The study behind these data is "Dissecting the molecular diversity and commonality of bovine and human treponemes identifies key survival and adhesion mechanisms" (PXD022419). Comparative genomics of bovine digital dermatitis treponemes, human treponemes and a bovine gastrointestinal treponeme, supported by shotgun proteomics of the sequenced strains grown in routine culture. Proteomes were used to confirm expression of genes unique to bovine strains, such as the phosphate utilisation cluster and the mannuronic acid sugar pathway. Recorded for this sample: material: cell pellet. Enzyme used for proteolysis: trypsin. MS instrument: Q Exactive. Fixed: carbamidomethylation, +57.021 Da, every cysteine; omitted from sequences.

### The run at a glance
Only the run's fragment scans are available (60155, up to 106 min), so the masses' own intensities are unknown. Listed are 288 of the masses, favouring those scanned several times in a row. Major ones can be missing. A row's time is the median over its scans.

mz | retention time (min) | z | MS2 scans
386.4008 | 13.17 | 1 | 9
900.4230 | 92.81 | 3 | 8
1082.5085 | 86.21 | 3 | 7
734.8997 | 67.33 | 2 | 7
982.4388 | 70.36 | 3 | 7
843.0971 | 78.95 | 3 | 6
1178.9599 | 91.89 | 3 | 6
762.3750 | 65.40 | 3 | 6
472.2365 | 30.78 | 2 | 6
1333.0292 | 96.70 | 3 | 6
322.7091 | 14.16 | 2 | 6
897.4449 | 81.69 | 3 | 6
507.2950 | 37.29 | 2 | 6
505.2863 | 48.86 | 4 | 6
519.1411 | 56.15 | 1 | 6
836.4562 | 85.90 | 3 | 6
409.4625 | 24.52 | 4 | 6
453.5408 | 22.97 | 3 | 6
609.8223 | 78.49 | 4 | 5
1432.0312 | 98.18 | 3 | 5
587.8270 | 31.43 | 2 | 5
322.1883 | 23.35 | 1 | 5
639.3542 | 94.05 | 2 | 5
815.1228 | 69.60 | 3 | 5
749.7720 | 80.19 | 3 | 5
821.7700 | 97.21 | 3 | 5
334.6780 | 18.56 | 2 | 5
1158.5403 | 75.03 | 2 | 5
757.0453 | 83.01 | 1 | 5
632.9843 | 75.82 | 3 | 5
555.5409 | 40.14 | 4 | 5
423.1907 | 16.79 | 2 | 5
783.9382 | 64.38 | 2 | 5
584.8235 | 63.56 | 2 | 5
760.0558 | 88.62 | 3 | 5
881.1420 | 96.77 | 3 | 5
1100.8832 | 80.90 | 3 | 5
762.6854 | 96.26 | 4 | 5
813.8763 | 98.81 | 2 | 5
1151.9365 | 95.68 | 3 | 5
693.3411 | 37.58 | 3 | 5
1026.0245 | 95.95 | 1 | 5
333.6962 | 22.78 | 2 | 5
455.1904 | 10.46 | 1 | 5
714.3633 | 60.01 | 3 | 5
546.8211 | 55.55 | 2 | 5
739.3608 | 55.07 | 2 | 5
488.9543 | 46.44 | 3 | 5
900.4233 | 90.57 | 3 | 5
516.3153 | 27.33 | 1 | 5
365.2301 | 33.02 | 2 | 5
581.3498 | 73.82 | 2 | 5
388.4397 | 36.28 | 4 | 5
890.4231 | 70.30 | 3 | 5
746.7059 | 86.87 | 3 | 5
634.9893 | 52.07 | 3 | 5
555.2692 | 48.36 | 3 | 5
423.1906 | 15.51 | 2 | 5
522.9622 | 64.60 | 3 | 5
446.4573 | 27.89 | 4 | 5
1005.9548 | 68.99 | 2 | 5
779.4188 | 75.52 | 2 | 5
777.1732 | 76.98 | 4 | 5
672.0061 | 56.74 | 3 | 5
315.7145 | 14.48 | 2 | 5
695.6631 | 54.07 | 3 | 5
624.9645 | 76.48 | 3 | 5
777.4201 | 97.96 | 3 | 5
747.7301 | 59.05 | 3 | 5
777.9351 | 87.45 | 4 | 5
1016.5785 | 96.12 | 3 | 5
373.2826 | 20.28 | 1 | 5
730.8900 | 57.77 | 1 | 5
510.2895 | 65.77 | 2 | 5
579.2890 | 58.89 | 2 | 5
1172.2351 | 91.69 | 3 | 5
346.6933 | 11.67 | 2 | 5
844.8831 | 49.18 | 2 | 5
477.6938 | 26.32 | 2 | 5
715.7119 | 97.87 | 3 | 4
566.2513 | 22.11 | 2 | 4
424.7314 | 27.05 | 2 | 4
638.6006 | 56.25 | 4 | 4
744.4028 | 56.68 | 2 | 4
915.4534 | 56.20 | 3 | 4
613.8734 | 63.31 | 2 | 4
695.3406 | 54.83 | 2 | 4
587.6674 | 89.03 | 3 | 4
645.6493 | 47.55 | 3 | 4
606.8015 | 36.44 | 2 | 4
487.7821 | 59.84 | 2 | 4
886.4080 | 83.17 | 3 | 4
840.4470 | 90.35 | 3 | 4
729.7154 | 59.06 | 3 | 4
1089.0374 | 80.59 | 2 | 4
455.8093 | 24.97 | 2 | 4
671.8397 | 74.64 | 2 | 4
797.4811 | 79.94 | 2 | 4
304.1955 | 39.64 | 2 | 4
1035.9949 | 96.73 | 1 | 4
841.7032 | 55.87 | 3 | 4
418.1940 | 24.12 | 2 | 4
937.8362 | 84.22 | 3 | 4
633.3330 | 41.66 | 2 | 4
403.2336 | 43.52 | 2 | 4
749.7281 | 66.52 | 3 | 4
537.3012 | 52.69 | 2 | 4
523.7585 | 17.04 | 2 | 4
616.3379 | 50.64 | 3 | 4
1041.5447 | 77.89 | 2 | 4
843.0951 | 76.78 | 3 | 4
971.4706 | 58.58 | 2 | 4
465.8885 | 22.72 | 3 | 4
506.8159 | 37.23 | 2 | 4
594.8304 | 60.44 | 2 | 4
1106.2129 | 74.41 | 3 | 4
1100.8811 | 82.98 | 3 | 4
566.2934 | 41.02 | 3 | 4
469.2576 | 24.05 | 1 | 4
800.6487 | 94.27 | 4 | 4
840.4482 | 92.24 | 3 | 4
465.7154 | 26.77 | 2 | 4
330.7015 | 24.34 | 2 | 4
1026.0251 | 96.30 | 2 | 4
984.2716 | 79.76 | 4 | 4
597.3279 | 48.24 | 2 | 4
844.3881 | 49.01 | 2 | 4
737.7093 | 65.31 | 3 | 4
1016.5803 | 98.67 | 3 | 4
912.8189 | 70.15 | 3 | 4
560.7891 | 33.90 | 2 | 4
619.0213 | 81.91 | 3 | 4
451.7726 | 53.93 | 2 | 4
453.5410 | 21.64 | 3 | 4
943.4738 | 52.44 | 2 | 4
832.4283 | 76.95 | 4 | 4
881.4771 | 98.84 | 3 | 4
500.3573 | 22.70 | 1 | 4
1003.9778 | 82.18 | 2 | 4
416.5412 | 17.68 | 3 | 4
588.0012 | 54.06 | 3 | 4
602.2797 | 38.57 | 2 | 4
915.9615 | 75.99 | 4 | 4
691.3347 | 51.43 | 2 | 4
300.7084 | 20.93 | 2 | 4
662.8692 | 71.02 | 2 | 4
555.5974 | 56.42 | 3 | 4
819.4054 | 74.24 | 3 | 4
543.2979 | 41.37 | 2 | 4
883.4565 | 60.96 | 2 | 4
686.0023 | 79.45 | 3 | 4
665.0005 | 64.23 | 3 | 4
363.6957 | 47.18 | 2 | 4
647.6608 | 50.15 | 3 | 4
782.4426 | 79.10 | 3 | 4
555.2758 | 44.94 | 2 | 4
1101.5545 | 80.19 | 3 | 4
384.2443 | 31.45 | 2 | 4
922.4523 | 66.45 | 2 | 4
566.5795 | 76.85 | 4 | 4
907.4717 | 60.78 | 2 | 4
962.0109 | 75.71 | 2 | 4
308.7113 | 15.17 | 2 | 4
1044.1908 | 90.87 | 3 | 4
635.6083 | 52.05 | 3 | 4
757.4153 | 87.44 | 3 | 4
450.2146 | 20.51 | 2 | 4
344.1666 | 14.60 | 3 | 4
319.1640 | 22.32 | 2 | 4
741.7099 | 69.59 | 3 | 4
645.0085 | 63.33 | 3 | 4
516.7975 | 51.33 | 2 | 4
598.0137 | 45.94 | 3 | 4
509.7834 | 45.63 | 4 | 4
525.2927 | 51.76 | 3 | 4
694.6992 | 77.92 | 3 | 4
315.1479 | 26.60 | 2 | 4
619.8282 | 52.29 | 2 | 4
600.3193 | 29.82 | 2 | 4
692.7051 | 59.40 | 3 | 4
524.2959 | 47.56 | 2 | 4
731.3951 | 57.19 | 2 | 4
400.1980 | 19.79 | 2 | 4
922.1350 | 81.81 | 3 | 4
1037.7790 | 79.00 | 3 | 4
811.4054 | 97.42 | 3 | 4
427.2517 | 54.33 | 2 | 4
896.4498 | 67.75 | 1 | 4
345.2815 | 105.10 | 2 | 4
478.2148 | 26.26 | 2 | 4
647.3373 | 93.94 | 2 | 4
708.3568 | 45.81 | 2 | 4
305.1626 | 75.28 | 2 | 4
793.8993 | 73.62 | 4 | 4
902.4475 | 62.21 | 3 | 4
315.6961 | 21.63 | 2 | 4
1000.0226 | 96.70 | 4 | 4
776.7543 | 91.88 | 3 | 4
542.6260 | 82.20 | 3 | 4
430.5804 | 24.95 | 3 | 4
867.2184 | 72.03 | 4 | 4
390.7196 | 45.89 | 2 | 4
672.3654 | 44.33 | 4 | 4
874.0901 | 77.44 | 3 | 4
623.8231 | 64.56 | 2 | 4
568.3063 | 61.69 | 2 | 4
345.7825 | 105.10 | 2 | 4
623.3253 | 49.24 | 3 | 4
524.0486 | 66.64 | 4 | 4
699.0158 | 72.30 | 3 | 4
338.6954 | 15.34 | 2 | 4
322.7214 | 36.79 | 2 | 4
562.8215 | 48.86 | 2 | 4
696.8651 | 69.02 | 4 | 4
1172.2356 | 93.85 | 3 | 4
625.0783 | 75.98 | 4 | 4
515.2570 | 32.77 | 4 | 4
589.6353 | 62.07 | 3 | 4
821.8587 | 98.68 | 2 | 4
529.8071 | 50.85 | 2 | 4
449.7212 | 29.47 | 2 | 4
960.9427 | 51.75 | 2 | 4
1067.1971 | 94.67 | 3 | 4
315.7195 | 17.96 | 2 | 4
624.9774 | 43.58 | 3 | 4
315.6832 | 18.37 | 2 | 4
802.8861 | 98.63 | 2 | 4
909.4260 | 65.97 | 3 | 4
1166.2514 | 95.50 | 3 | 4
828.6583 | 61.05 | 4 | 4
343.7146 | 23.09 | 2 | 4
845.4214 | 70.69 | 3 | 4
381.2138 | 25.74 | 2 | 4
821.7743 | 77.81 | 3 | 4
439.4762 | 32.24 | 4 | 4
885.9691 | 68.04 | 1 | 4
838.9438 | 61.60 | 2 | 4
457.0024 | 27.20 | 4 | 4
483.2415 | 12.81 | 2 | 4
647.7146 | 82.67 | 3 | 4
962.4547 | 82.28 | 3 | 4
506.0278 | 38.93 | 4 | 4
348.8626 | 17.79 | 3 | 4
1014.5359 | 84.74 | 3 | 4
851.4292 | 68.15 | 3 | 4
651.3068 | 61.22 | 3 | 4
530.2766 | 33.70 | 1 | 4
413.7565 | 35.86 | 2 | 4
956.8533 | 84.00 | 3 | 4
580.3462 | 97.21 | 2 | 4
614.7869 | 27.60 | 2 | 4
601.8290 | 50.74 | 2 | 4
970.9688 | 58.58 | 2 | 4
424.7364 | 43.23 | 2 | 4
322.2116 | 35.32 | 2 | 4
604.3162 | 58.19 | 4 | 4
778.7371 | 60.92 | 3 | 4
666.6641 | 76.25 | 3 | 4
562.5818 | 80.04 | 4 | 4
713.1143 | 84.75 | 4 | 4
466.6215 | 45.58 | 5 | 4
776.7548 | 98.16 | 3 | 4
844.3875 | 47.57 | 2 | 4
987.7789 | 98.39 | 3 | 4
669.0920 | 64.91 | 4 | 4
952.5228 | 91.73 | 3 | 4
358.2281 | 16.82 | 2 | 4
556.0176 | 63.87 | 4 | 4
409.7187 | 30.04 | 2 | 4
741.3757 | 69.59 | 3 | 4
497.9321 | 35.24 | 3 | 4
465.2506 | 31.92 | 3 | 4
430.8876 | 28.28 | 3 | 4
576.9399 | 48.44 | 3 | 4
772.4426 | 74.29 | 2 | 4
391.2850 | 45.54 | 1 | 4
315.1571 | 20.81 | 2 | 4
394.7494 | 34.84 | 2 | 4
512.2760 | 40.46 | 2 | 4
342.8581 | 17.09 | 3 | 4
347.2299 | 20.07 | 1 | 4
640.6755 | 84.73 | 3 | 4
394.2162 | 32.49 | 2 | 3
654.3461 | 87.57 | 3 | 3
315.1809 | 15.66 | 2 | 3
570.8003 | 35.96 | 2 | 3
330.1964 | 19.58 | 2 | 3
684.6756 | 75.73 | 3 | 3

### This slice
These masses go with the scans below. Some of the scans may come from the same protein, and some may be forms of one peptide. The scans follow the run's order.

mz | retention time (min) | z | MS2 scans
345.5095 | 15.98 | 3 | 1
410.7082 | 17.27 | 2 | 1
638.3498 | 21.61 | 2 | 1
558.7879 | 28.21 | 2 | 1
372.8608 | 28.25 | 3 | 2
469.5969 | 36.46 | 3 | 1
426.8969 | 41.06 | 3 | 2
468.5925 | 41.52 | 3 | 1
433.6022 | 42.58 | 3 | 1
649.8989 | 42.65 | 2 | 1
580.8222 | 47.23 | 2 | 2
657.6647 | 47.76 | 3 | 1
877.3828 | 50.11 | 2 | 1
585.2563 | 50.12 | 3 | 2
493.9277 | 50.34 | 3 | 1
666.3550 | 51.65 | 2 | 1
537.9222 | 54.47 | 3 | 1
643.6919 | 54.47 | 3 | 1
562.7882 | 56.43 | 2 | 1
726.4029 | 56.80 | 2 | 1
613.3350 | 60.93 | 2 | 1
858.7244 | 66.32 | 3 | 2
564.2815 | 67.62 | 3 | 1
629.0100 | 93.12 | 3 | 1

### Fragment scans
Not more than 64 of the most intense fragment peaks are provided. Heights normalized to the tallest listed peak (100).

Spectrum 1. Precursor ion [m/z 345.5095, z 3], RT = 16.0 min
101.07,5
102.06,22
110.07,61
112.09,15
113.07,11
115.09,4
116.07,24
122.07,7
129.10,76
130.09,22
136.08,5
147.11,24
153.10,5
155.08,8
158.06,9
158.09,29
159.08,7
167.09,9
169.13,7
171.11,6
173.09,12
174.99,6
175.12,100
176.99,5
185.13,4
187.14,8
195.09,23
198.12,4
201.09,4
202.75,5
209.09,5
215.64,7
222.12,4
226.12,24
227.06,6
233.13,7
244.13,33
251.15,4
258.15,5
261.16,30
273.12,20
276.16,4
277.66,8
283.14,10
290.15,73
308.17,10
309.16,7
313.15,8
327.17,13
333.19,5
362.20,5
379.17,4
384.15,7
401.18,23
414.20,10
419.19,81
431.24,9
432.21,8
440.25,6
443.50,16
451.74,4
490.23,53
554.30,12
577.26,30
Ions assigned: y_1+ at 175.12, y_2+ at 290.15, y_3+ at 419.19, y_4+ at 490.23, y_5+ at 577.26, b_2+ at 244.13, b_3++ at 173.09, y_1-NH3+ at 158.09, y_2-NH3+ at 273.12, y_3-H2O+ at 401.18, b_2-H2O+ at 226.12, b_3-H2O+ at 327.17, b_4-H2O+ at 440.25, int. SA at 159.08, int. AE at 201.09, Imm-E at 102.06, Imm-R-NH3 at 112.09
Ranked matches:
1. DKTISAEDR (0.98)

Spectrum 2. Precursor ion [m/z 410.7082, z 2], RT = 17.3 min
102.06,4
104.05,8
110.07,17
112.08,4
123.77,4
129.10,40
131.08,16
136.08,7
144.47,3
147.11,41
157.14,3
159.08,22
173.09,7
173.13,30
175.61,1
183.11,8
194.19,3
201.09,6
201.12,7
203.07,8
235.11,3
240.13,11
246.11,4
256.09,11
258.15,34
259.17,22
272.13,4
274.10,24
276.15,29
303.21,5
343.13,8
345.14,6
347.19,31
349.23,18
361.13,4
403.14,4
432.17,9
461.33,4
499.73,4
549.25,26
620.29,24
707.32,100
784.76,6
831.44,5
Ions assigned: y_1+ at 147.11, y_2+ at 276.15, y_3+ at 347.19, y_5+ at 549.25, y_6+ at 620.29, y_7+ at 707.32, b_2+ at 201.12, y_1-H2O+ at 129.10, y_2-H2O+ at 258.15, b_2-H2O+ at 183.11, a_2+ at 173.13, int. SA-CO at 131.08, int. SA at 159.08, int. AE-CO at 173.09, int. AE at 201.09, int. SD at 203.07, int. SAS at 246.11, int. ASD-H2O at 256.09, int. ASD at 274.10, int. ASDA at 345.14, int. SASD at 361.13, Imm-E at 102.06
Ranked matches:
1. ISASDAEK (0.95)

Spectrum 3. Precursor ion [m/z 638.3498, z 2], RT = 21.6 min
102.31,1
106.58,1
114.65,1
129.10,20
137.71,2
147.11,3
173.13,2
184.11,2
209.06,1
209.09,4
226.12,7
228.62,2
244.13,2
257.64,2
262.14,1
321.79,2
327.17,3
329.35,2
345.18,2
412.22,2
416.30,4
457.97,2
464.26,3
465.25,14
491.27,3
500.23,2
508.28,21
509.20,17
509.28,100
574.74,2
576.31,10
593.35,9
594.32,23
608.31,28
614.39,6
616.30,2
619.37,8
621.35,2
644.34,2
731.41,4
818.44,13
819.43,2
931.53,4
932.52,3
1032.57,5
Relative to scan 1, the neutral mass is about 241.18 Da heavier. Shared peaks include that scan's b_2+. Shifted by that mass: that scan's y_1+ to 416.30 (y_3+ here), y_4+ to 731.41 (y_6+ here), y_5+ to 818.44 (y_7+ here).
Ions assigned: y_1+ at 147.11, y_3+ at 416.30, y_6+ at 731.41, y_7+ at 818.44, y_8+ at 931.53, y_9+ at 1032.57, b_2+ at 244.13, b_3+ at 345.18, y_1-H2O+ at 129.10, y_9-NH3++ at 508.28, b_2-H2O+ at 226.12, b_3-H2O+ at 327.17
Ranked matches:
1. DKTISAEDRLK (0.99)

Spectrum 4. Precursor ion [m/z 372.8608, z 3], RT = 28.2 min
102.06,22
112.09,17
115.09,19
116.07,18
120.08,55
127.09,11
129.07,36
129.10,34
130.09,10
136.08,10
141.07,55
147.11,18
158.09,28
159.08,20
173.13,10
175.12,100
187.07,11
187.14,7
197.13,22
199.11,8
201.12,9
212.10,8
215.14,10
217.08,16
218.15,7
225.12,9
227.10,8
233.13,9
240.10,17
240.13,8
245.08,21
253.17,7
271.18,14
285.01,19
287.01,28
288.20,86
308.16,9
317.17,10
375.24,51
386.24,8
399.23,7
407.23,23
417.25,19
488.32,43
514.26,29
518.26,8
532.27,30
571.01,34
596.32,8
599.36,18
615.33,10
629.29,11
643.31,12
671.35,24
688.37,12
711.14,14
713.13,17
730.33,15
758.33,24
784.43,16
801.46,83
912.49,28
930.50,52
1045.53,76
Ions assigned: y_1+ at 175.12, y_2+ at 288.20, y_3+ at 417.25, y_4+ at 532.27, y_5+ at 688.37, y_6+ at 801.46, y_7+ at 930.50, y_8+ at 1045.53, b_2+ at 187.07, y_1-NH3+ at 158.09, y_2-NH3+ at 271.18, y_3-H2O+ at 399.23, y_4-H2O+ at 514.26, y_5-NH3+ at 671.35, y_6-NH3+ at 784.43, y_7-H2O+ at 912.49, a_2+ at 159.08, int. DE-CO at 217.08, int. DE at 245.08, Imm-E at 102.06, Imm-R-NH3 at 112.09
Ranked matches:
1. ADEIRDELR (0.99)

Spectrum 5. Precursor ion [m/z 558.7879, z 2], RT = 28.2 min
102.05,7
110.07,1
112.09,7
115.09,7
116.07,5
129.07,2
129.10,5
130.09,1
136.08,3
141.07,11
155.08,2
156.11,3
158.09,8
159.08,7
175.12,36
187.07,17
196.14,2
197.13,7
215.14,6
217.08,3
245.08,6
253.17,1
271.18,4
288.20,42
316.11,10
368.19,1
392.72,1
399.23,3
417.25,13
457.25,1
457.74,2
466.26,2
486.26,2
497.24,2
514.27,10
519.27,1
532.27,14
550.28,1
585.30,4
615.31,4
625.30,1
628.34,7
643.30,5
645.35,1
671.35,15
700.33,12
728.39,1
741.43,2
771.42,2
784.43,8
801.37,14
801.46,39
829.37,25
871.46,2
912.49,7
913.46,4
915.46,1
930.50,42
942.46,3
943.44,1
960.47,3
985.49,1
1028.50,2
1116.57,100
Same neutral mass as scan 4, in a different charge state and at about the same time. Recurring here: that scan's b_2+, y_1+, y_2+, y_3+, y_4+, y_6+ and y_7+.
Ions assigned: y_1+ at 175.12, y_2+ at 288.20, y_3+ at 417.25, y_4+ at 532.27, y_6+ at 801.46, y_7+ at 930.50, b_2+ at 187.07, b_3+ at 316.11, b_5+ at 585.30, b_6+ at 700.33, b_7+ at 829.37, b_8+ at 942.46, y_1-NH3+ at 158.09, y_2-NH3+ at 271.18, y_3-H2O+ at 399.23, y_4-H2O+ at 514.27, y_5-NH3+ at 671.35, y_6-NH3+ at 784.43, y_6-NH3++ at 392.72, y_7-H2O+ at 912.49, y_7-NH3++ at 457.25, y_8-NH3+ at 1028.50, a_2+ at 159.08, a_7+ at 801.37, prec-NH3++ at 550.28, prec+ at 1116.57, int. DE-CO at 217.08, int. DE at 245.08, Imm-E at 102.05, Imm-R-NH3 at 112.09
Ranked matches:
1. ADEIRDELR (0.99)

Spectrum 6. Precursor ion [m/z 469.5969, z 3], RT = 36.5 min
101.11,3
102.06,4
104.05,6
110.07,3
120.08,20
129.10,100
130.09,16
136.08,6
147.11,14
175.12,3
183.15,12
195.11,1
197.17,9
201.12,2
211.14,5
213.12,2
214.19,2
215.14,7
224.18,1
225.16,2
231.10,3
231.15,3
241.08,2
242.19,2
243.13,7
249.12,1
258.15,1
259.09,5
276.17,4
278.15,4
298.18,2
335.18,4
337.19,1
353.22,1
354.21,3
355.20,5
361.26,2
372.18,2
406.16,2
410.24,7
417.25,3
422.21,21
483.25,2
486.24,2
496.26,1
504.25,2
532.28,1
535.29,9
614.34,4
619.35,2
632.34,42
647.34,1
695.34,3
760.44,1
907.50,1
Ions assigned: y_1+ at 147.11, y_2+ at 278.15, y_3+ at 335.18, y_4+ at 422.21, y_5+ at 535.29, y_6+ at 632.34, y_7+ at 760.44, y_8+ at 907.50, b_2+ at 242.19, b_5+ at 647.34, y_1-H2O+ at 129.10, y_1-NH3+ at 130.09, y_6-H2O+ at 614.34, b_2-H2O+ at 224.18, b_2-NH3+ at 225.16, b_3-H2O+ at 353.22, b_3-NH3+ at 354.21, b_4-NH3+ at 483.25, a_1+ at 101.11, a_2+ at 214.19, a_5+ at 619.35, int. PL-CO at 183.15, int. LS at 201.12, int. PL at 211.14, int. IE-CO at 215.14, int. EE-CO at 231.10, int. EE-H2O at 241.08, int. IE at 243.13, int. LSG at 258.15, int. EE at 259.09, int. FK at 276.17, int. PLS at 298.18, int. PLSG at 355.20, int. IEE at 372.18, int. EEF at 406.16, int. PLSGM at 486.24, Imm-E at 102.06, Imm-M at 104.05, Imm-F at 120.08
Ranked matches:
1. KIEEFKPLSGMK (0.99)

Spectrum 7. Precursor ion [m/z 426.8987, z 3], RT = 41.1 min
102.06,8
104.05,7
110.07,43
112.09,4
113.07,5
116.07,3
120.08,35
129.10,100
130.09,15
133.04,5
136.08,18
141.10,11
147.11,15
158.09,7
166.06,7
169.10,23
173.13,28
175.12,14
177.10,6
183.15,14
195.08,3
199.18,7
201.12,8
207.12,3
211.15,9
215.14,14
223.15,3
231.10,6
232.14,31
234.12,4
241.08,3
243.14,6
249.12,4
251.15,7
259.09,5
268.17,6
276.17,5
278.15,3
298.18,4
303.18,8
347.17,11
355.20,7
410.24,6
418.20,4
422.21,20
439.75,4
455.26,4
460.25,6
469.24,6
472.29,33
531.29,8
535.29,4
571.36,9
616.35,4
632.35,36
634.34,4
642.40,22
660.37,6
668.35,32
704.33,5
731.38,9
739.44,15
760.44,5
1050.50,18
Compared with scan 6, the neutral mass is about 128.09 Da lighter. The peaks in common include that scan's y_1+, y_2+, y_4+, y_5+, y_6+ and y_7+.
Ions assigned: y_1+ at 147.11, y_2+ at 278.15, y_4+ at 422.21, y_5+ at 535.29, y_6+ at 632.35, y_7+ at 760.44, b_2+ at 243.14, y_1-H2O+ at 129.10, y_1-NH3+ at 130.09, a_2+ at 215.14, int. PLS at 298.18, int. PLSG at 355.20, Imm-E at 102.06, Imm-M at 104.05, Imm-F at 120.08
Ranked matches:
1. IEEFKPLSGMK (0.99)
Further peaks fit a co-eluting peptide: IPAVPSIR, 2+, precursor 426.77. Ions: y_1+ at 175.12, b_2+ at 211.15, y_4+ at 472.29, y_5+ at 571.36, y_6+ at 642.40, y_7+ at 739.44

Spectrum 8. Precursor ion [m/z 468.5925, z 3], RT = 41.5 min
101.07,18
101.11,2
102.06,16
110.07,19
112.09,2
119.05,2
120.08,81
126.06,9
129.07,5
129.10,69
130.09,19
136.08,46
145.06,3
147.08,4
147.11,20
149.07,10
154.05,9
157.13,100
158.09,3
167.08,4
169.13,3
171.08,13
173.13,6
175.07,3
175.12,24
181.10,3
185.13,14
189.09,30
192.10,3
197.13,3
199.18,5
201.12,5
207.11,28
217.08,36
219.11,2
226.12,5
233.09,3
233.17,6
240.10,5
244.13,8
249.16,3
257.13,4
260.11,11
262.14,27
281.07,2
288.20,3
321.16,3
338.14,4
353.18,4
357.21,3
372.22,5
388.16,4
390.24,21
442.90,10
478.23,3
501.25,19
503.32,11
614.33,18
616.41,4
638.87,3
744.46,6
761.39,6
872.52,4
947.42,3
Ions assigned: y_1+ at 147.11, y_2+ at 262.14, y_3+ at 390.24, y_4+ at 503.32, y_5+ at 616.41, y_6+ at 744.46, y_7+ at 872.52, b_2+ at 185.13, y_1-H2O+ at 129.10, y_1-NH3+ at 130.09, y_2-H2O+ at 244.13, y_3-H2O+ at 372.22, a_2+ at 157.13, int. IKD at 357.21, int. MQQ at 388.16, int. MQQL at 501.25, Imm-Q at 101.07, Imm-K at 101.11, Imm-E at 102.06
Ranked matches:
1. AISEMQQLIKDK (0.99)

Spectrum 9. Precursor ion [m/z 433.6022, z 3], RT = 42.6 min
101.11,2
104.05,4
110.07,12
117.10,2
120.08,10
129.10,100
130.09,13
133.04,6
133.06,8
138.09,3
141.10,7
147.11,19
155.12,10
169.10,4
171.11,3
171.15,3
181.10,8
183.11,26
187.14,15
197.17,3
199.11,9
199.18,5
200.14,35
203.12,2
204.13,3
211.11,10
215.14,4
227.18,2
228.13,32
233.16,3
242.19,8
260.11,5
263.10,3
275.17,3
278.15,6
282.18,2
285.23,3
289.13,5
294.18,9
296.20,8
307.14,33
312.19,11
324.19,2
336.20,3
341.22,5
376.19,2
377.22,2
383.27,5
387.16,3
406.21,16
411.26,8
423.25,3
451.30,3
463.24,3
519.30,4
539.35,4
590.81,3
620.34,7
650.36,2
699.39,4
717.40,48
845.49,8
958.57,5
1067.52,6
Ions assigned: y_1+ at 147.11, y_2+ at 307.14, y_3+ at 406.21, y_4+ at 519.30, y_5+ at 620.34, y_6+ at 717.40, y_7+ at 845.49, y_7++ at 423.25, y_8+ at 958.57, b_2+ at 228.13, b_3+ at 341.22, y_1-H2O+ at 129.10, y_1-NH3+ at 130.09, y_2-H2O+ at 289.13, y_6-H2O+ at 699.39, b_2-NH3+ at 211.11, b_3-NH3+ at 324.19, a_2+ at 200.14, int. PT-CO at 171.11, int. PT-H2O at 181.10, int. TI-CO at 187.14, int. PT at 199.11, int. IL-CO at 199.18, int. TI at 215.14, int. IL at 227.18, int. LK at 242.19, int. VC at 260.11, int. PTI-H2O at 294.18, int. PTI at 312.19, int. PTIV at 411.26, Imm-K at 101.11, Imm-C(cam) at 133.04
Ranked matches:
1. LNILKPTIVCK (0.99)

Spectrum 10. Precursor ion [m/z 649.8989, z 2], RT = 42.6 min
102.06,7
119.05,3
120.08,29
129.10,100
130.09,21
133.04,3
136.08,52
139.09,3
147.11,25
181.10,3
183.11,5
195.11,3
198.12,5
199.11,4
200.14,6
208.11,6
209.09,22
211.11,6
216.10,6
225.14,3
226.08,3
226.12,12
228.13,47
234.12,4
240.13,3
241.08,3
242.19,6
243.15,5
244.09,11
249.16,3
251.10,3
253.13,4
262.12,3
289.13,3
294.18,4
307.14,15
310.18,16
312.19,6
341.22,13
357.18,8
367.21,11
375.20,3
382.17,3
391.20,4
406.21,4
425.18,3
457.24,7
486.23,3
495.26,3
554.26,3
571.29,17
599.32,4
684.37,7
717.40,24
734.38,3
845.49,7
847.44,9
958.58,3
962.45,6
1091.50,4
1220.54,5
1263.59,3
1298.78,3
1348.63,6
Same neutral mass as scan 9, at another charge and at about the same time. The peaks in common include that scan's b_2+, b_3+, y_1+, y_2+, y_3+, y_6+, y_7+ and y_8+.
Ions assigned: y_1+ at 147.11, y_2+ at 307.14, y_3+ at 406.21, y_6+ at 717.40, y_7+ at 845.49, y_8+ at 958.58, b_2+ at 228.13, b_3+ at 341.22, y_1-H2O+ at 129.10, y_1-NH3+ at 130.09, y_2-H2O+ at 289.13, b_2-NH3+ at 211.11, a_2+ at 200.14, int. PTI-H2O at 294.18, int. PTI at 312.19, int. PTIVC at 571.29, Imm-C(cam) at 133.04
Ranked matches:
1. LNILKPTIVCK (0.99)

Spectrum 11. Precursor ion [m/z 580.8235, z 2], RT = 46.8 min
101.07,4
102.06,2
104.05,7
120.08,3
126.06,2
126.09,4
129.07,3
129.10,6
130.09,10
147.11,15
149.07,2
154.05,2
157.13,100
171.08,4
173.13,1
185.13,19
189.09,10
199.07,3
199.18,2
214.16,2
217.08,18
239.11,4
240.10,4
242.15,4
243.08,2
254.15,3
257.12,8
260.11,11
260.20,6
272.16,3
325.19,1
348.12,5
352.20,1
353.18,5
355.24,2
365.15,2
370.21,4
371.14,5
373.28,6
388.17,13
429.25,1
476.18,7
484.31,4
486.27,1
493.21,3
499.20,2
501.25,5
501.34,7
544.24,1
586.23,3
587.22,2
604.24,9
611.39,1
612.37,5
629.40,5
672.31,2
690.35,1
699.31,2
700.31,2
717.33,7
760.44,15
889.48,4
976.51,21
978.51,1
Compared with scan 8, the neutral mass is about 243.12 Da lighter. Recurring here: scan 8's b_2+ and y_1+. Shifted by that mass: scan 8's y_4+ to 260.20 (y_2+ here), y_5+ to 373.28 (y_3+ here), y_6+ to 501.34 (y_4+ here), y_7+ to 629.40 (y_5+ here).
Ions assigned: y_1+ at 147.11, y_2+ at 260.20, y_3+ at 373.28, y_4+ at 501.34, y_5+ at 629.40, y_6+ at 760.44, y_7+ at 889.48, y_8+ at 976.51, b_2+ at 185.13, b_3+ at 272.16, y_1-H2O+ at 129.10, y_1-NH3+ at 130.09, y_4-NH3+ at 484.31, y_5-NH3+ at 612.37, b_3-H2O+ at 254.15, a_2+ at 157.13, int. SE-CO at 189.09, int. SE-H2O at 199.07, int. QL-CO at 214.16, int. SE at 217.08, int. QL at 242.15, int. QQ at 257.12, int. MQ at 260.11, int. SEM at 348.12, int. QLI at 355.24, int. QQL at 370.21, int. MQQ at 388.17, int. SEMQ at 476.18, int. MQQL at 501.25, Imm-Q at 101.07, Imm-E at 102.06, Imm-M at 104.05
Ranked matches:
1. AISEMQQLIK (0.99)

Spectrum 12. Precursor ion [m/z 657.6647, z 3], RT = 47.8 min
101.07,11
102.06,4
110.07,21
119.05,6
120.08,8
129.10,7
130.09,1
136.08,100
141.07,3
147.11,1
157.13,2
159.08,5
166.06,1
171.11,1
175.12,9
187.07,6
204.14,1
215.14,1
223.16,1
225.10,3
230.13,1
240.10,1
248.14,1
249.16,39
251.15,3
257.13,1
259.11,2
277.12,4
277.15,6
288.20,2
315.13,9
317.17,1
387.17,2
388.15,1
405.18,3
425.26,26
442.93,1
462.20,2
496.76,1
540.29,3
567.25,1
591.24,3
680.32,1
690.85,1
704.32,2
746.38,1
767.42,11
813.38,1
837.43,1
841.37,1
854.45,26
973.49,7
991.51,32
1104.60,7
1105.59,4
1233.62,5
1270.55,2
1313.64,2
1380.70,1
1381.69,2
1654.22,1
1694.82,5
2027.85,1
Ions assigned: y_1+ at 175.12, y_2+ at 288.20, y_3+ at 425.26, y_4+ at 540.29, y_7+ at 767.42, y_8+ at 854.45, y_9+ at 991.51, y_10+ at 1104.60, y_11+ at 1233.62, y_12+ at 1380.70, y_12++ at 690.85, y_15+ at 1694.82, b_2+ at 277.15, y_8-NH3+ at 837.43, y_9-H2O+ at 973.49, y_13-NH3++ at 746.38, a_2+ at 249.16, int. GE-CO at 159.08, int. LG at 171.11, int. GE at 187.07, int. IH-CO at 223.16, int. HS at 225.10, int. IH at 251.15, int. GEQ at 315.13, int. EQF-H2O at 387.17, int. EQF at 405.18, int. GEQF at 462.20, Imm-Q at 101.07, Imm-E at 102.06, Imm-H at 110.07, Imm-F at 120.08, Imm-Y at 136.08
Ranked matches:
1. YLGEQFEIHSGGIDHIR (0.99)

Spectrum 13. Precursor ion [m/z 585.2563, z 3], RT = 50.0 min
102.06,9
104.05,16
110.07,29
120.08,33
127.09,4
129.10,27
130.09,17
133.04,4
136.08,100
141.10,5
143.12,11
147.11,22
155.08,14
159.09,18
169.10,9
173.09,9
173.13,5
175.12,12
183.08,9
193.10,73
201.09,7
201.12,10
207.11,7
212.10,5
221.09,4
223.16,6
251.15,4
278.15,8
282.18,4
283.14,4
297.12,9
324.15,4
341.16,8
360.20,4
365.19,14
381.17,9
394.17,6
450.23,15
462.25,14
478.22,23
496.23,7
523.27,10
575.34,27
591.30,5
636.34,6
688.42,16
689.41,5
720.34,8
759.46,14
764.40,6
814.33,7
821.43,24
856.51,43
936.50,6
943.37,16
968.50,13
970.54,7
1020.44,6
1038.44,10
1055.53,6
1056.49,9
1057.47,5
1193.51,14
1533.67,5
Ions assigned: y_1+ at 147.11, y_2+ at 278.15, y_3+ at 365.19, y_4+ at 496.23, y_7+ at 814.33, y_8+ at 943.37, y_10+ at 1193.51, y_13+ at 1533.67, b_2+ at 221.09, y_1-H2O+ at 129.10, y_1-NH3+ at 130.09, y_9-H2O+ at 1038.44, a_2+ at 193.10, int. PG-CO at 127.09, int. PG at 155.08, int. HI-CO at 223.16, int. HI at 251.15, int. WH at 324.15, int. PGW at 341.16, int. GWH at 381.17, int. PGWH at 478.22, int. PGWHI at 591.30, Imm-E at 102.06, Imm-M at 104.05, Imm-H at 110.07, Imm-C(cam) at 133.04, Imm-Y at 136.08, Imm-W at 159.09
Ranked matches:
1. GYPGWHIECSAMSMK (0.99)
Further peaks fit a co-eluting peptide: ISFGGALYAGGR, 2+, precursor 584.81. Ions: y_1+ at 175.12, b_2+ at 201.12, y_4+ at 360.20, y_5+ at 523.27, y_6+ at 636.34, y_8+ at 764.40, y_9+ at 821.43, y_10+ at 968.50, y_11+ at 1055.53

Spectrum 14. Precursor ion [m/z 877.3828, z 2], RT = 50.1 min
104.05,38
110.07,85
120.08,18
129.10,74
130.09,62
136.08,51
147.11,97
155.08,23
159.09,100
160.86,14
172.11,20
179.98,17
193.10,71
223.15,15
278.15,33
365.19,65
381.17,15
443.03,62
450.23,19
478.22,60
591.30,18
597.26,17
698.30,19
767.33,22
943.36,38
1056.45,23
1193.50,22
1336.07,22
Same neutral mass as scan 13, in a different charge state and at about the same time. Recurring here: scan 13's y_1+, y_2+, y_3+, y_8+ and y_10+.
Ions assigned: y_1+ at 147.11, y_2+ at 278.15, y_3+ at 365.19, y_8+ at 943.36, y_9+ at 1056.45, y_10+ at 1193.50, y_10++ at 597.26, y_13++ at 767.33, b_6+ at 698.30, y_1-H2O+ at 129.10, y_1-NH3+ at 130.09, y_4-H2O+ at 478.22, a_2+ at 193.10, int. PG at 155.08, int. PGWHI at 591.30, Imm-M at 104.05, Imm-H at 110.07, Imm-Y at 136.08, Imm-W at 159.09
Ranked matches:
1. GYPGWHIECSAMSMK (0.99)

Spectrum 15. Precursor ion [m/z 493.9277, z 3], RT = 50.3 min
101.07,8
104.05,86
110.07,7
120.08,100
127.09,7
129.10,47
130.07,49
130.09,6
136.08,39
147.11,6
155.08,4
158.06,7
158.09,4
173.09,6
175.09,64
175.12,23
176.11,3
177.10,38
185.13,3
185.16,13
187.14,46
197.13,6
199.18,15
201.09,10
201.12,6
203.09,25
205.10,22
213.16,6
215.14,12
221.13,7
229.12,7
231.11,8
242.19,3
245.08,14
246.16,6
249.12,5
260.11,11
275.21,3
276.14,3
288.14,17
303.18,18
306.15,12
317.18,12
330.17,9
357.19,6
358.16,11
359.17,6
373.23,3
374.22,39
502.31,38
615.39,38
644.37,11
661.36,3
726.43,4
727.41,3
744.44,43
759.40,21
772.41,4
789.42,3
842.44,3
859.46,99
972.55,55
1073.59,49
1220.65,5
Ions assigned: y_1+ at 175.12, y_2+ at 246.16, y_3+ at 303.18, y_4+ at 374.22, y_5+ at 502.31, y_6+ at 615.39, y_7+ at 744.44, y_8+ at 859.46, y_9+ at 972.55, y_10+ at 1073.59, b_2+ at 203.09, b_3+ at 260.11, y_1-NH3+ at 158.09, y_4-NH3+ at 357.19, y_7-H2O+ at 726.43, y_7-NH3+ at 727.41, y_8-NH3+ at 842.44, a_2+ at 175.09, int. GF-CO at 177.10, int. TL-CO at 187.14, int. TL-H2O at 197.13, int. LD-CO at 201.12, int. GF at 205.10, int. TL at 215.14, int. FT-CO at 221.13, int. LD at 229.12, int. FT-H2O at 231.11, int. LK at 242.19, int. DE at 245.08, int. FT at 249.12, int. AGF at 276.14, int. GFT-H2O at 288.14, int. GFT at 306.15, int. TLD at 330.17, int. LDE at 358.16, Imm-M at 104.05, Imm-F at 120.08
Ranked matches:
1. MAGFTLDELKAGAR (0.99)

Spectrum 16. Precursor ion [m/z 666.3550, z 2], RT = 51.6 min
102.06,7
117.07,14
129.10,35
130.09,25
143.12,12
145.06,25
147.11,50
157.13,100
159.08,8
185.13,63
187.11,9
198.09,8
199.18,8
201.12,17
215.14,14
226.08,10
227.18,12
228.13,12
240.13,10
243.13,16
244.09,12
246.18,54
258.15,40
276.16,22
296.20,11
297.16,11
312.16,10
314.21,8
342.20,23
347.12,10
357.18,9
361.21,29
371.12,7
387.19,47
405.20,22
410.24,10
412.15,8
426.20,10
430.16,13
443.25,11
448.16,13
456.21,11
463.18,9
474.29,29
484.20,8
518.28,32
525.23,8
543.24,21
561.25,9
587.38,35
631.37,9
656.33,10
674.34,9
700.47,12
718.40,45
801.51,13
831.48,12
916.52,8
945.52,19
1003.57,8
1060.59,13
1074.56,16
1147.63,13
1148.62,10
Ions assigned: y_1+ at 147.11, y_2+ at 276.16, y_3+ at 405.20, y_4+ at 518.28, y_5+ at 631.37, y_6+ at 718.40, y_7+ at 831.48, y_8+ at 945.52, y_9+ at 1074.56, b_2+ at 145.06, b_3+ at 258.15, b_4+ at 387.19, y_1-H2O+ at 129.10, y_1-NH3+ at 130.09, b_3-H2O+ at 240.13, b_5-NH3+ at 484.20, a_2+ at 117.07, int. LSL-H2O at 296.20, int. LSL at 314.21, int. IEN at 357.18, int. SLIE at 443.25, Imm-E at 102.06
Ranked matches:
1. SGIENLSLIEEK (0.90)
Further peaks fit a co-eluting peptide: LASGSDTILLDVK, 2+, precursor 666.38. Ions: b_2+ at 185.13, y_2+ at 246.18, y_3+ at 361.21, y_4+ at 474.29, y_5+ at 587.38, y_7+ at 801.51, y_9+ at 1003.57, y_10+ at 1060.59

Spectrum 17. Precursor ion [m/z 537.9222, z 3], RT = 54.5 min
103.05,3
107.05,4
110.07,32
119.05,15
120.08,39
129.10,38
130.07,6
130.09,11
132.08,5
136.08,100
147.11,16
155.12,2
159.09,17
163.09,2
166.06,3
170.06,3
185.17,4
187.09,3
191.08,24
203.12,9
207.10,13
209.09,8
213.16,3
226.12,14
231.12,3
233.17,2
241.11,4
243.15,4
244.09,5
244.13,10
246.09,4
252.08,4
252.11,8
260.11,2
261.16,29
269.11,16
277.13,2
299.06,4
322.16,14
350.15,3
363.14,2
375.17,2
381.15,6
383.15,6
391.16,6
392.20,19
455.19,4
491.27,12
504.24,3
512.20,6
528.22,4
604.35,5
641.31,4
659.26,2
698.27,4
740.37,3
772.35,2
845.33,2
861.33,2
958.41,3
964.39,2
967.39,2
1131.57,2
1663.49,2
Ions assigned: y_1+ at 147.11, y_2+ at 261.16, y_3+ at 392.20, y_4+ at 491.27, y_5+ at 604.35, y_9+ at 1131.57, b_2+ at 350.15, b_6+ at 861.33, y_1-H2O+ at 129.10, y_1-NH3+ at 130.09, y_2-H2O+ at 243.15, y_2-NH3+ at 244.13, y_3-NH3+ at 375.17, a_2+ at 322.16, int. LV-CO at 185.17, int. VM-CO at 203.12, int. LV at 213.16, int. VM at 231.12, int. MH-CO at 241.11, int. NE at 244.09, int. MN at 246.09, int. HN at 252.11, int. MH at 269.11, int. HNE-H2O at 363.14, int. HNE at 381.15, int. MHN at 383.15, int. NEF at 391.16, int. WMH at 455.19, int. NEFL at 504.24, int. MHNE at 512.20, int. HNEF at 528.22, Imm-H at 110.07, Imm-F at 120.08, Imm-Y at 136.08, Imm-W at 159.09
Ranked matches:
1. YWMHNEFLVMNK (0.99)

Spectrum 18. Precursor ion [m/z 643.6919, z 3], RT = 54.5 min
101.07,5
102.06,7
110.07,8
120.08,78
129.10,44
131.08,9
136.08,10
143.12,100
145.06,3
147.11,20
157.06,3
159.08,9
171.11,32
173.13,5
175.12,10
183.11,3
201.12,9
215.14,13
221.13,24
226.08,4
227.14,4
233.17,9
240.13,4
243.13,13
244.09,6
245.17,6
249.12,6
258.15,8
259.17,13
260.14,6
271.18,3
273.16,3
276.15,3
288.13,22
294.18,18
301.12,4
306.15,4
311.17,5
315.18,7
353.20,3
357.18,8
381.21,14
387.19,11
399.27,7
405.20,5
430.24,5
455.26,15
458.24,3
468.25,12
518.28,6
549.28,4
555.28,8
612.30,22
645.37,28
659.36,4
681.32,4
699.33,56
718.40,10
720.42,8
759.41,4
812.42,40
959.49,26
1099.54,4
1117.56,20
Compared with scan 16, this peptide measures about 597.36 Da heavier. The peaks in common include that scan's y_1+, y_2+, y_3+, y_4+ and y_6+.
Ions assigned: y_1+ at 147.11, y_2+ at 276.15, y_3+ at 405.20, y_4+ at 518.28, y_6+ at 718.40, b_2+ at 243.13, b_3+ at 357.18, y_1-H2O+ at 129.10, y_2-H2O+ at 258.15, y_3-H2O+ at 387.19, a_2+ at 215.14, Imm-E at 102.06
Ranked matches:
1. IENLKSGIENLSLIEEK (0.90)
Further peaks fit a co-eluting peptide: GIGTFLSGSSSFK, 2+, precursor 644.34. Ions: b_2+ at 171.11, y_2+ at 294.18, y_3+ at 381.21, y_4+ at 468.25, y_5+ at 555.28, y_6+ at 612.30, y_7+ at 699.33, y_8+ at 812.42, y_9+ at 959.49, y_11+ at 1117.56

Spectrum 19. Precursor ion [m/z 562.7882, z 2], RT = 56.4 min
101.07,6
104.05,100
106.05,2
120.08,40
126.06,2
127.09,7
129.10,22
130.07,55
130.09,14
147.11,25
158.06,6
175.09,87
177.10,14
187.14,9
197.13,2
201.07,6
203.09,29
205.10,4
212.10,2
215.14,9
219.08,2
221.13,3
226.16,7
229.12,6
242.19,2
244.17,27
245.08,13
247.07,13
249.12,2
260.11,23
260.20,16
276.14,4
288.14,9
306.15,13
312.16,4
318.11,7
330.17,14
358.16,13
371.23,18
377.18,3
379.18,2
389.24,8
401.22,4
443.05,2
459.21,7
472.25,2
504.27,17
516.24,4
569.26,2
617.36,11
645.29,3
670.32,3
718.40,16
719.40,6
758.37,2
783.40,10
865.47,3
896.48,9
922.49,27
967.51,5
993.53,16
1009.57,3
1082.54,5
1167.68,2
Relative to scan 15, this peptide measures about 355.20 Da lighter. Shared peaks include scan 15's b_2+ and b_3+. Shifted by that mass: scan 15's y_5+ to 147.11 (y_1+ here), y_6+ to 260.20 (y_2+ here), y_7+ to 389.24 (y_3+ here), y_8+ to 504.27 (y_4+ here), y_9+ to 617.36 (y_5+ here).
Ions assigned: y_1+ at 147.11, y_2+ at 260.20, y_3+ at 389.24, y_4+ at 504.27, y_5+ at 617.36, y_6+ at 718.40, y_7+ at 865.47, y_8+ at 922.49, y_9+ at 993.53, b_2+ at 203.09, b_3+ at 260.11, y_1-H2O+ at 129.10, y_1-NH3+ at 130.09, y_2-H2O+ at 242.19, y_3-H2O+ at 371.23, a_2+ at 175.09, int. GF-CO at 177.10, int. TL-CO at 187.14, int. TL-H2O at 197.13, int. GF at 205.10, int. TL at 215.14, int. FT-CO at 221.13, int. LD at 229.12, int. DE at 245.08, int. FT at 249.12, int. AGF at 276.14, int. GFT-H2O at 288.14, int. GFT at 306.15, int. TLD-H2O at 312.16, int. TLD at 330.17, int. LDE at 358.16, int. AGFT at 377.18, int. TLDE at 459.21, Imm-M at 104.05, Imm-F at 120.08
Ranked matches:
1. MAGFTLDELK (0.99)

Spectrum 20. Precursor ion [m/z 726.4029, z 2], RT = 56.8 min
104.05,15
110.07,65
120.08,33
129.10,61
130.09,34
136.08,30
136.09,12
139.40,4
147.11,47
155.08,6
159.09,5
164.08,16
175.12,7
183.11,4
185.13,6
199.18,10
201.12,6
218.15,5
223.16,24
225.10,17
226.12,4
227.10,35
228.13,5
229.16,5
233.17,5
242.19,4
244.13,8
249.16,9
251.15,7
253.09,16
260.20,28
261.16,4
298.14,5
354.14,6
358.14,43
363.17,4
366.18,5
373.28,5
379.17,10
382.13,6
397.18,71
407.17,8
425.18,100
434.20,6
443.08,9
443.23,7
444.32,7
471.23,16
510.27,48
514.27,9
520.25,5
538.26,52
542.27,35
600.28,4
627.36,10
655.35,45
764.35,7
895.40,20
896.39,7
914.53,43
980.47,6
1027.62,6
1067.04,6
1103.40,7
Ions assigned: y_1+ at 147.11, y_2+ at 260.20, y_3+ at 373.28, y_4+ at 444.32, y_8+ at 914.53, y_9+ at 1027.62, b_4+ at 425.18, b_5+ at 538.26, b_8+ at 895.40, y_1-H2O+ at 129.10, y_1-NH3+ at 130.09, y_2-H2O+ at 242.19, b_2-H2O+ at 155.08, b_4-H2O+ at 407.17, b_5-H2O+ at 520.25, a_4+ at 397.18, a_5+ at 510.27, int. PEM at 358.14, int. DHI at 366.18, int. IPEM at 471.23, int. PEMIA at 542.27, int. PEMIAL at 655.35, Imm-M at 104.05, Imm-H at 110.07
Ranked matches:
1. ATDHIPEMIALIK (0.99)

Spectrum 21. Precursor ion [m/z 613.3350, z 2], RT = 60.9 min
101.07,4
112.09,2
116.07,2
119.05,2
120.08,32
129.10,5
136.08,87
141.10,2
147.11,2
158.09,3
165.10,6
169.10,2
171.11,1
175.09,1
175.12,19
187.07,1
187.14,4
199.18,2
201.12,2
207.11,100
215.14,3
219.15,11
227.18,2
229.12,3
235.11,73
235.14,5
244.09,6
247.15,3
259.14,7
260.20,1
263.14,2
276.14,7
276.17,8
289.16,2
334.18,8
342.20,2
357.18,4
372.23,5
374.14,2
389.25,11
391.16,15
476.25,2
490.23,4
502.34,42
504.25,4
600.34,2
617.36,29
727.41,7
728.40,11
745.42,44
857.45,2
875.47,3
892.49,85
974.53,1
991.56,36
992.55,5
Ions assigned: y_1+ at 175.12, y_2+ at 276.17, y_3+ at 389.25, y_4+ at 502.34, y_5+ at 617.36, y_6+ at 745.42, y_7+ at 892.49, y_8+ at 991.56, b_2+ at 235.11, b_3+ at 334.18, y_1-NH3+ at 158.09, y_2-NH3+ at 259.14, y_3-NH3+ at 372.23, y_5-NH3+ at 600.34, y_6-H2O+ at 727.41, y_6-NH3+ at 728.40, y_7-NH3+ at 875.47, y_8-NH3+ at 974.53, a_2+ at 207.11, int. LT-CO at 187.14, int. IL-CO at 199.18, int. DI-CO at 201.12, int. LT at 215.14, int. VF-CO at 219.15, int. IL at 227.18, int. DI at 229.12, int. QD at 244.09, int. VF at 247.15, int. YV at 263.14, int. FQ at 276.14, int. DIL at 342.20, int. QDI at 357.18, int. FQD at 391.16, int. VFQD at 490.23, int. FQDI at 504.25, Imm-Q at 101.07, Imm-R-NH3 at 112.09, Imm-F at 120.08, Imm-Y at 136.08
Ranked matches:
1. AYVFQDILTR (0.99)

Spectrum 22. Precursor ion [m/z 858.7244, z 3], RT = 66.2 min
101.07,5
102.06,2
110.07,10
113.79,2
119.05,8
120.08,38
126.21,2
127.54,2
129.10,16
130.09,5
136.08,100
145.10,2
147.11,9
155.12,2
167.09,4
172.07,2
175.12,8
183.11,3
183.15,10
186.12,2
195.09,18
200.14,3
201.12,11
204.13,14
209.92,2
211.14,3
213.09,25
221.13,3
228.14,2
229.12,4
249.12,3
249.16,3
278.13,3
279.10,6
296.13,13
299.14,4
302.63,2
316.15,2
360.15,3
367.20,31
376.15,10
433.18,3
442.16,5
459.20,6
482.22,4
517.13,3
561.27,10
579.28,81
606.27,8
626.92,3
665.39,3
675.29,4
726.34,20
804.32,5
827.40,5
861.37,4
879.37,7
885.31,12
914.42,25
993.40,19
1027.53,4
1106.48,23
Ions assigned: y_1+ at 147.11, y_2+ at 204.13, y_3+ at 367.20, y_4+ at 482.22, y_5+ at 579.28, y_6+ at 726.34, y_7+ at 827.40, y_8+ at 914.42, b_2+ at 195.09, b_3+ at 296.13, b_4+ at 459.20, b_5+ at 606.27, b_8+ at 879.37, b_9+ at 993.40, b_10+ at 1106.48, y_1-H2O+ at 129.10, y_1-NH3+ at 130.09, y_2-H2O+ at 186.12, y_5-H2O+ at 561.27, b_3-H2O+ at 278.13, b_6-H2O+ at 675.29, a_2+ at 167.09, int. GN at 172.07, int. IS-H2O at 183.11, int. NL-CO at 200.14, int. IS at 201.12, int. PD at 213.09, int. TF-CO at 221.13, int. NL at 228.14, int. DI at 229.12, int. TF at 249.12, int. YD at 279.10, int. DIS at 316.15, int. FPD at 360.15, int. PDY at 376.15, int. YYD at 442.16, Imm-E at 102.06, Imm-H at 110.07, Imm-F at 120.08, Imm-Y at 136.08
Ranked matches:
1. GHTYFSEGNLYYDISTFPDYGK (0.99)

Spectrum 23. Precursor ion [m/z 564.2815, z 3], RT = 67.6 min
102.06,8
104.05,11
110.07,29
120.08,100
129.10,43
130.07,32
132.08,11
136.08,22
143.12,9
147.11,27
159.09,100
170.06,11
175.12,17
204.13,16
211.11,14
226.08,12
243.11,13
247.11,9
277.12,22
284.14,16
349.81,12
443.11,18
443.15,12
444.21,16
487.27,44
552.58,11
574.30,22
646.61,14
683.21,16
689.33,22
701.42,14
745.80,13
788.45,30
Ions assigned: y_1+ at 147.11, y_2+ at 204.13, y_4+ at 487.27, y_5+ at 574.30, y_6+ at 689.33, b_2+ at 277.12, y_1-H2O+ at 129.10, int. NQ at 243.11, int. PW at 284.14, Imm-E at 102.06, Imm-F at 120.08, Imm-W at 159.09
Ranked matches:
1. FENQALLWDSPWGK (0.90)

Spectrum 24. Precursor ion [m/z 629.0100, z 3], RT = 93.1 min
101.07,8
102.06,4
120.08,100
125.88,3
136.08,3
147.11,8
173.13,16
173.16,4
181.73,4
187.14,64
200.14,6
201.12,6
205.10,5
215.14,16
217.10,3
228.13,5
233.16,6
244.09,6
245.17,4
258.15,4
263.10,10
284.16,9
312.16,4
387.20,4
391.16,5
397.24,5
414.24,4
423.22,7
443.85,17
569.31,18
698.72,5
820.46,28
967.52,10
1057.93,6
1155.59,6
Ions assigned: y_1+ at 147.11, y_3+ at 423.22, y_7+ at 820.46, y_8+ at 967.52, b_2+ at 215.14, y_2-H2O+ at 258.15, b_3-H2O+ at 284.16, a_2+ at 187.14, int. LS-CO at 173.13, int. LN-CO at 200.14, int. LS at 201.12, int. LN at 228.13, int. DQ at 244.09, int. FD at 263.10, int. FDQ at 391.16, Imm-Q at 101.07, Imm-E at 102.06, Imm-F at 120.08
Ranked matches:
1. TLSIFDQIFGLNLFEK (0.90)

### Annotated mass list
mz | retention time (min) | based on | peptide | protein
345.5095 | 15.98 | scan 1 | DKTISAEDR | cysS
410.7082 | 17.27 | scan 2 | ISASDAEK | cysS
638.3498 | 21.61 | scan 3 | DKTISAEDRLK | cysS
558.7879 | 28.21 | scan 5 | ADEIRDELR | cysS
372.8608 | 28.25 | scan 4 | ADEIRDELR | cysS
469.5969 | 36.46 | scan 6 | KIEEFKPLSGMK | cysS
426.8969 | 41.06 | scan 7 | IEEFKPLSGMK | cysS
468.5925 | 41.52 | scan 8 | AISEMQQLIKDK | cysS
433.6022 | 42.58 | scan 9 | LNILKPTIVCK | cysS
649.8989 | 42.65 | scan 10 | LNILKPTIVCK | cysS
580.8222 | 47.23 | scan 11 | AISEMQQLIK | cysS
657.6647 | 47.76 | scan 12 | YLGEQFEIHSGGIDHIR | cysS
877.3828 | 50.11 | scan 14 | GYPGWHIECSAMSMK | cysS
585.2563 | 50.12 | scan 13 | GYPGWHIECSAMSMK | cysS
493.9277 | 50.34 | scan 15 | MAGFTLDELKAGAR | cysS
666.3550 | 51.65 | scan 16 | SGIENLSLIEEK | cysS
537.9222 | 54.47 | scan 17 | YWMHNEFLVMNK | cysS
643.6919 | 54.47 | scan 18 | IENLKSGIENLSLIEEK | cysS
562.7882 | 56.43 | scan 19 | MAGFTLDELK | cysS
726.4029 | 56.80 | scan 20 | ATDHIPEMIALIK | cysS
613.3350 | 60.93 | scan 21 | AYVFQDILTR | cysS
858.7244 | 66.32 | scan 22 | GHTYFSEGNLYYDISTFPDYGK | cysS
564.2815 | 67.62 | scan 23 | FENQALLWDSPWGK | cysS
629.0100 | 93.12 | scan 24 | TLSIFDQIFGLNLFEK | cysS

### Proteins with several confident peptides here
- Scans 1, 2, 3, 4, 5, 6, 7, 8, 9, 10, 11, 12, 13, 14, 15, 16, 17, 18, 19, 20, 21, 22, 23 and 24: 21 peptides of Cysteine--tRNA ligase (cysS, A0A0B7GS82, Treponema phagedenis). These scans cover residues 12-23, 44-53, 114-137, 143-178, 200-245, 266-277, 337-361, 388-424 and 460-468 of its 486 residues.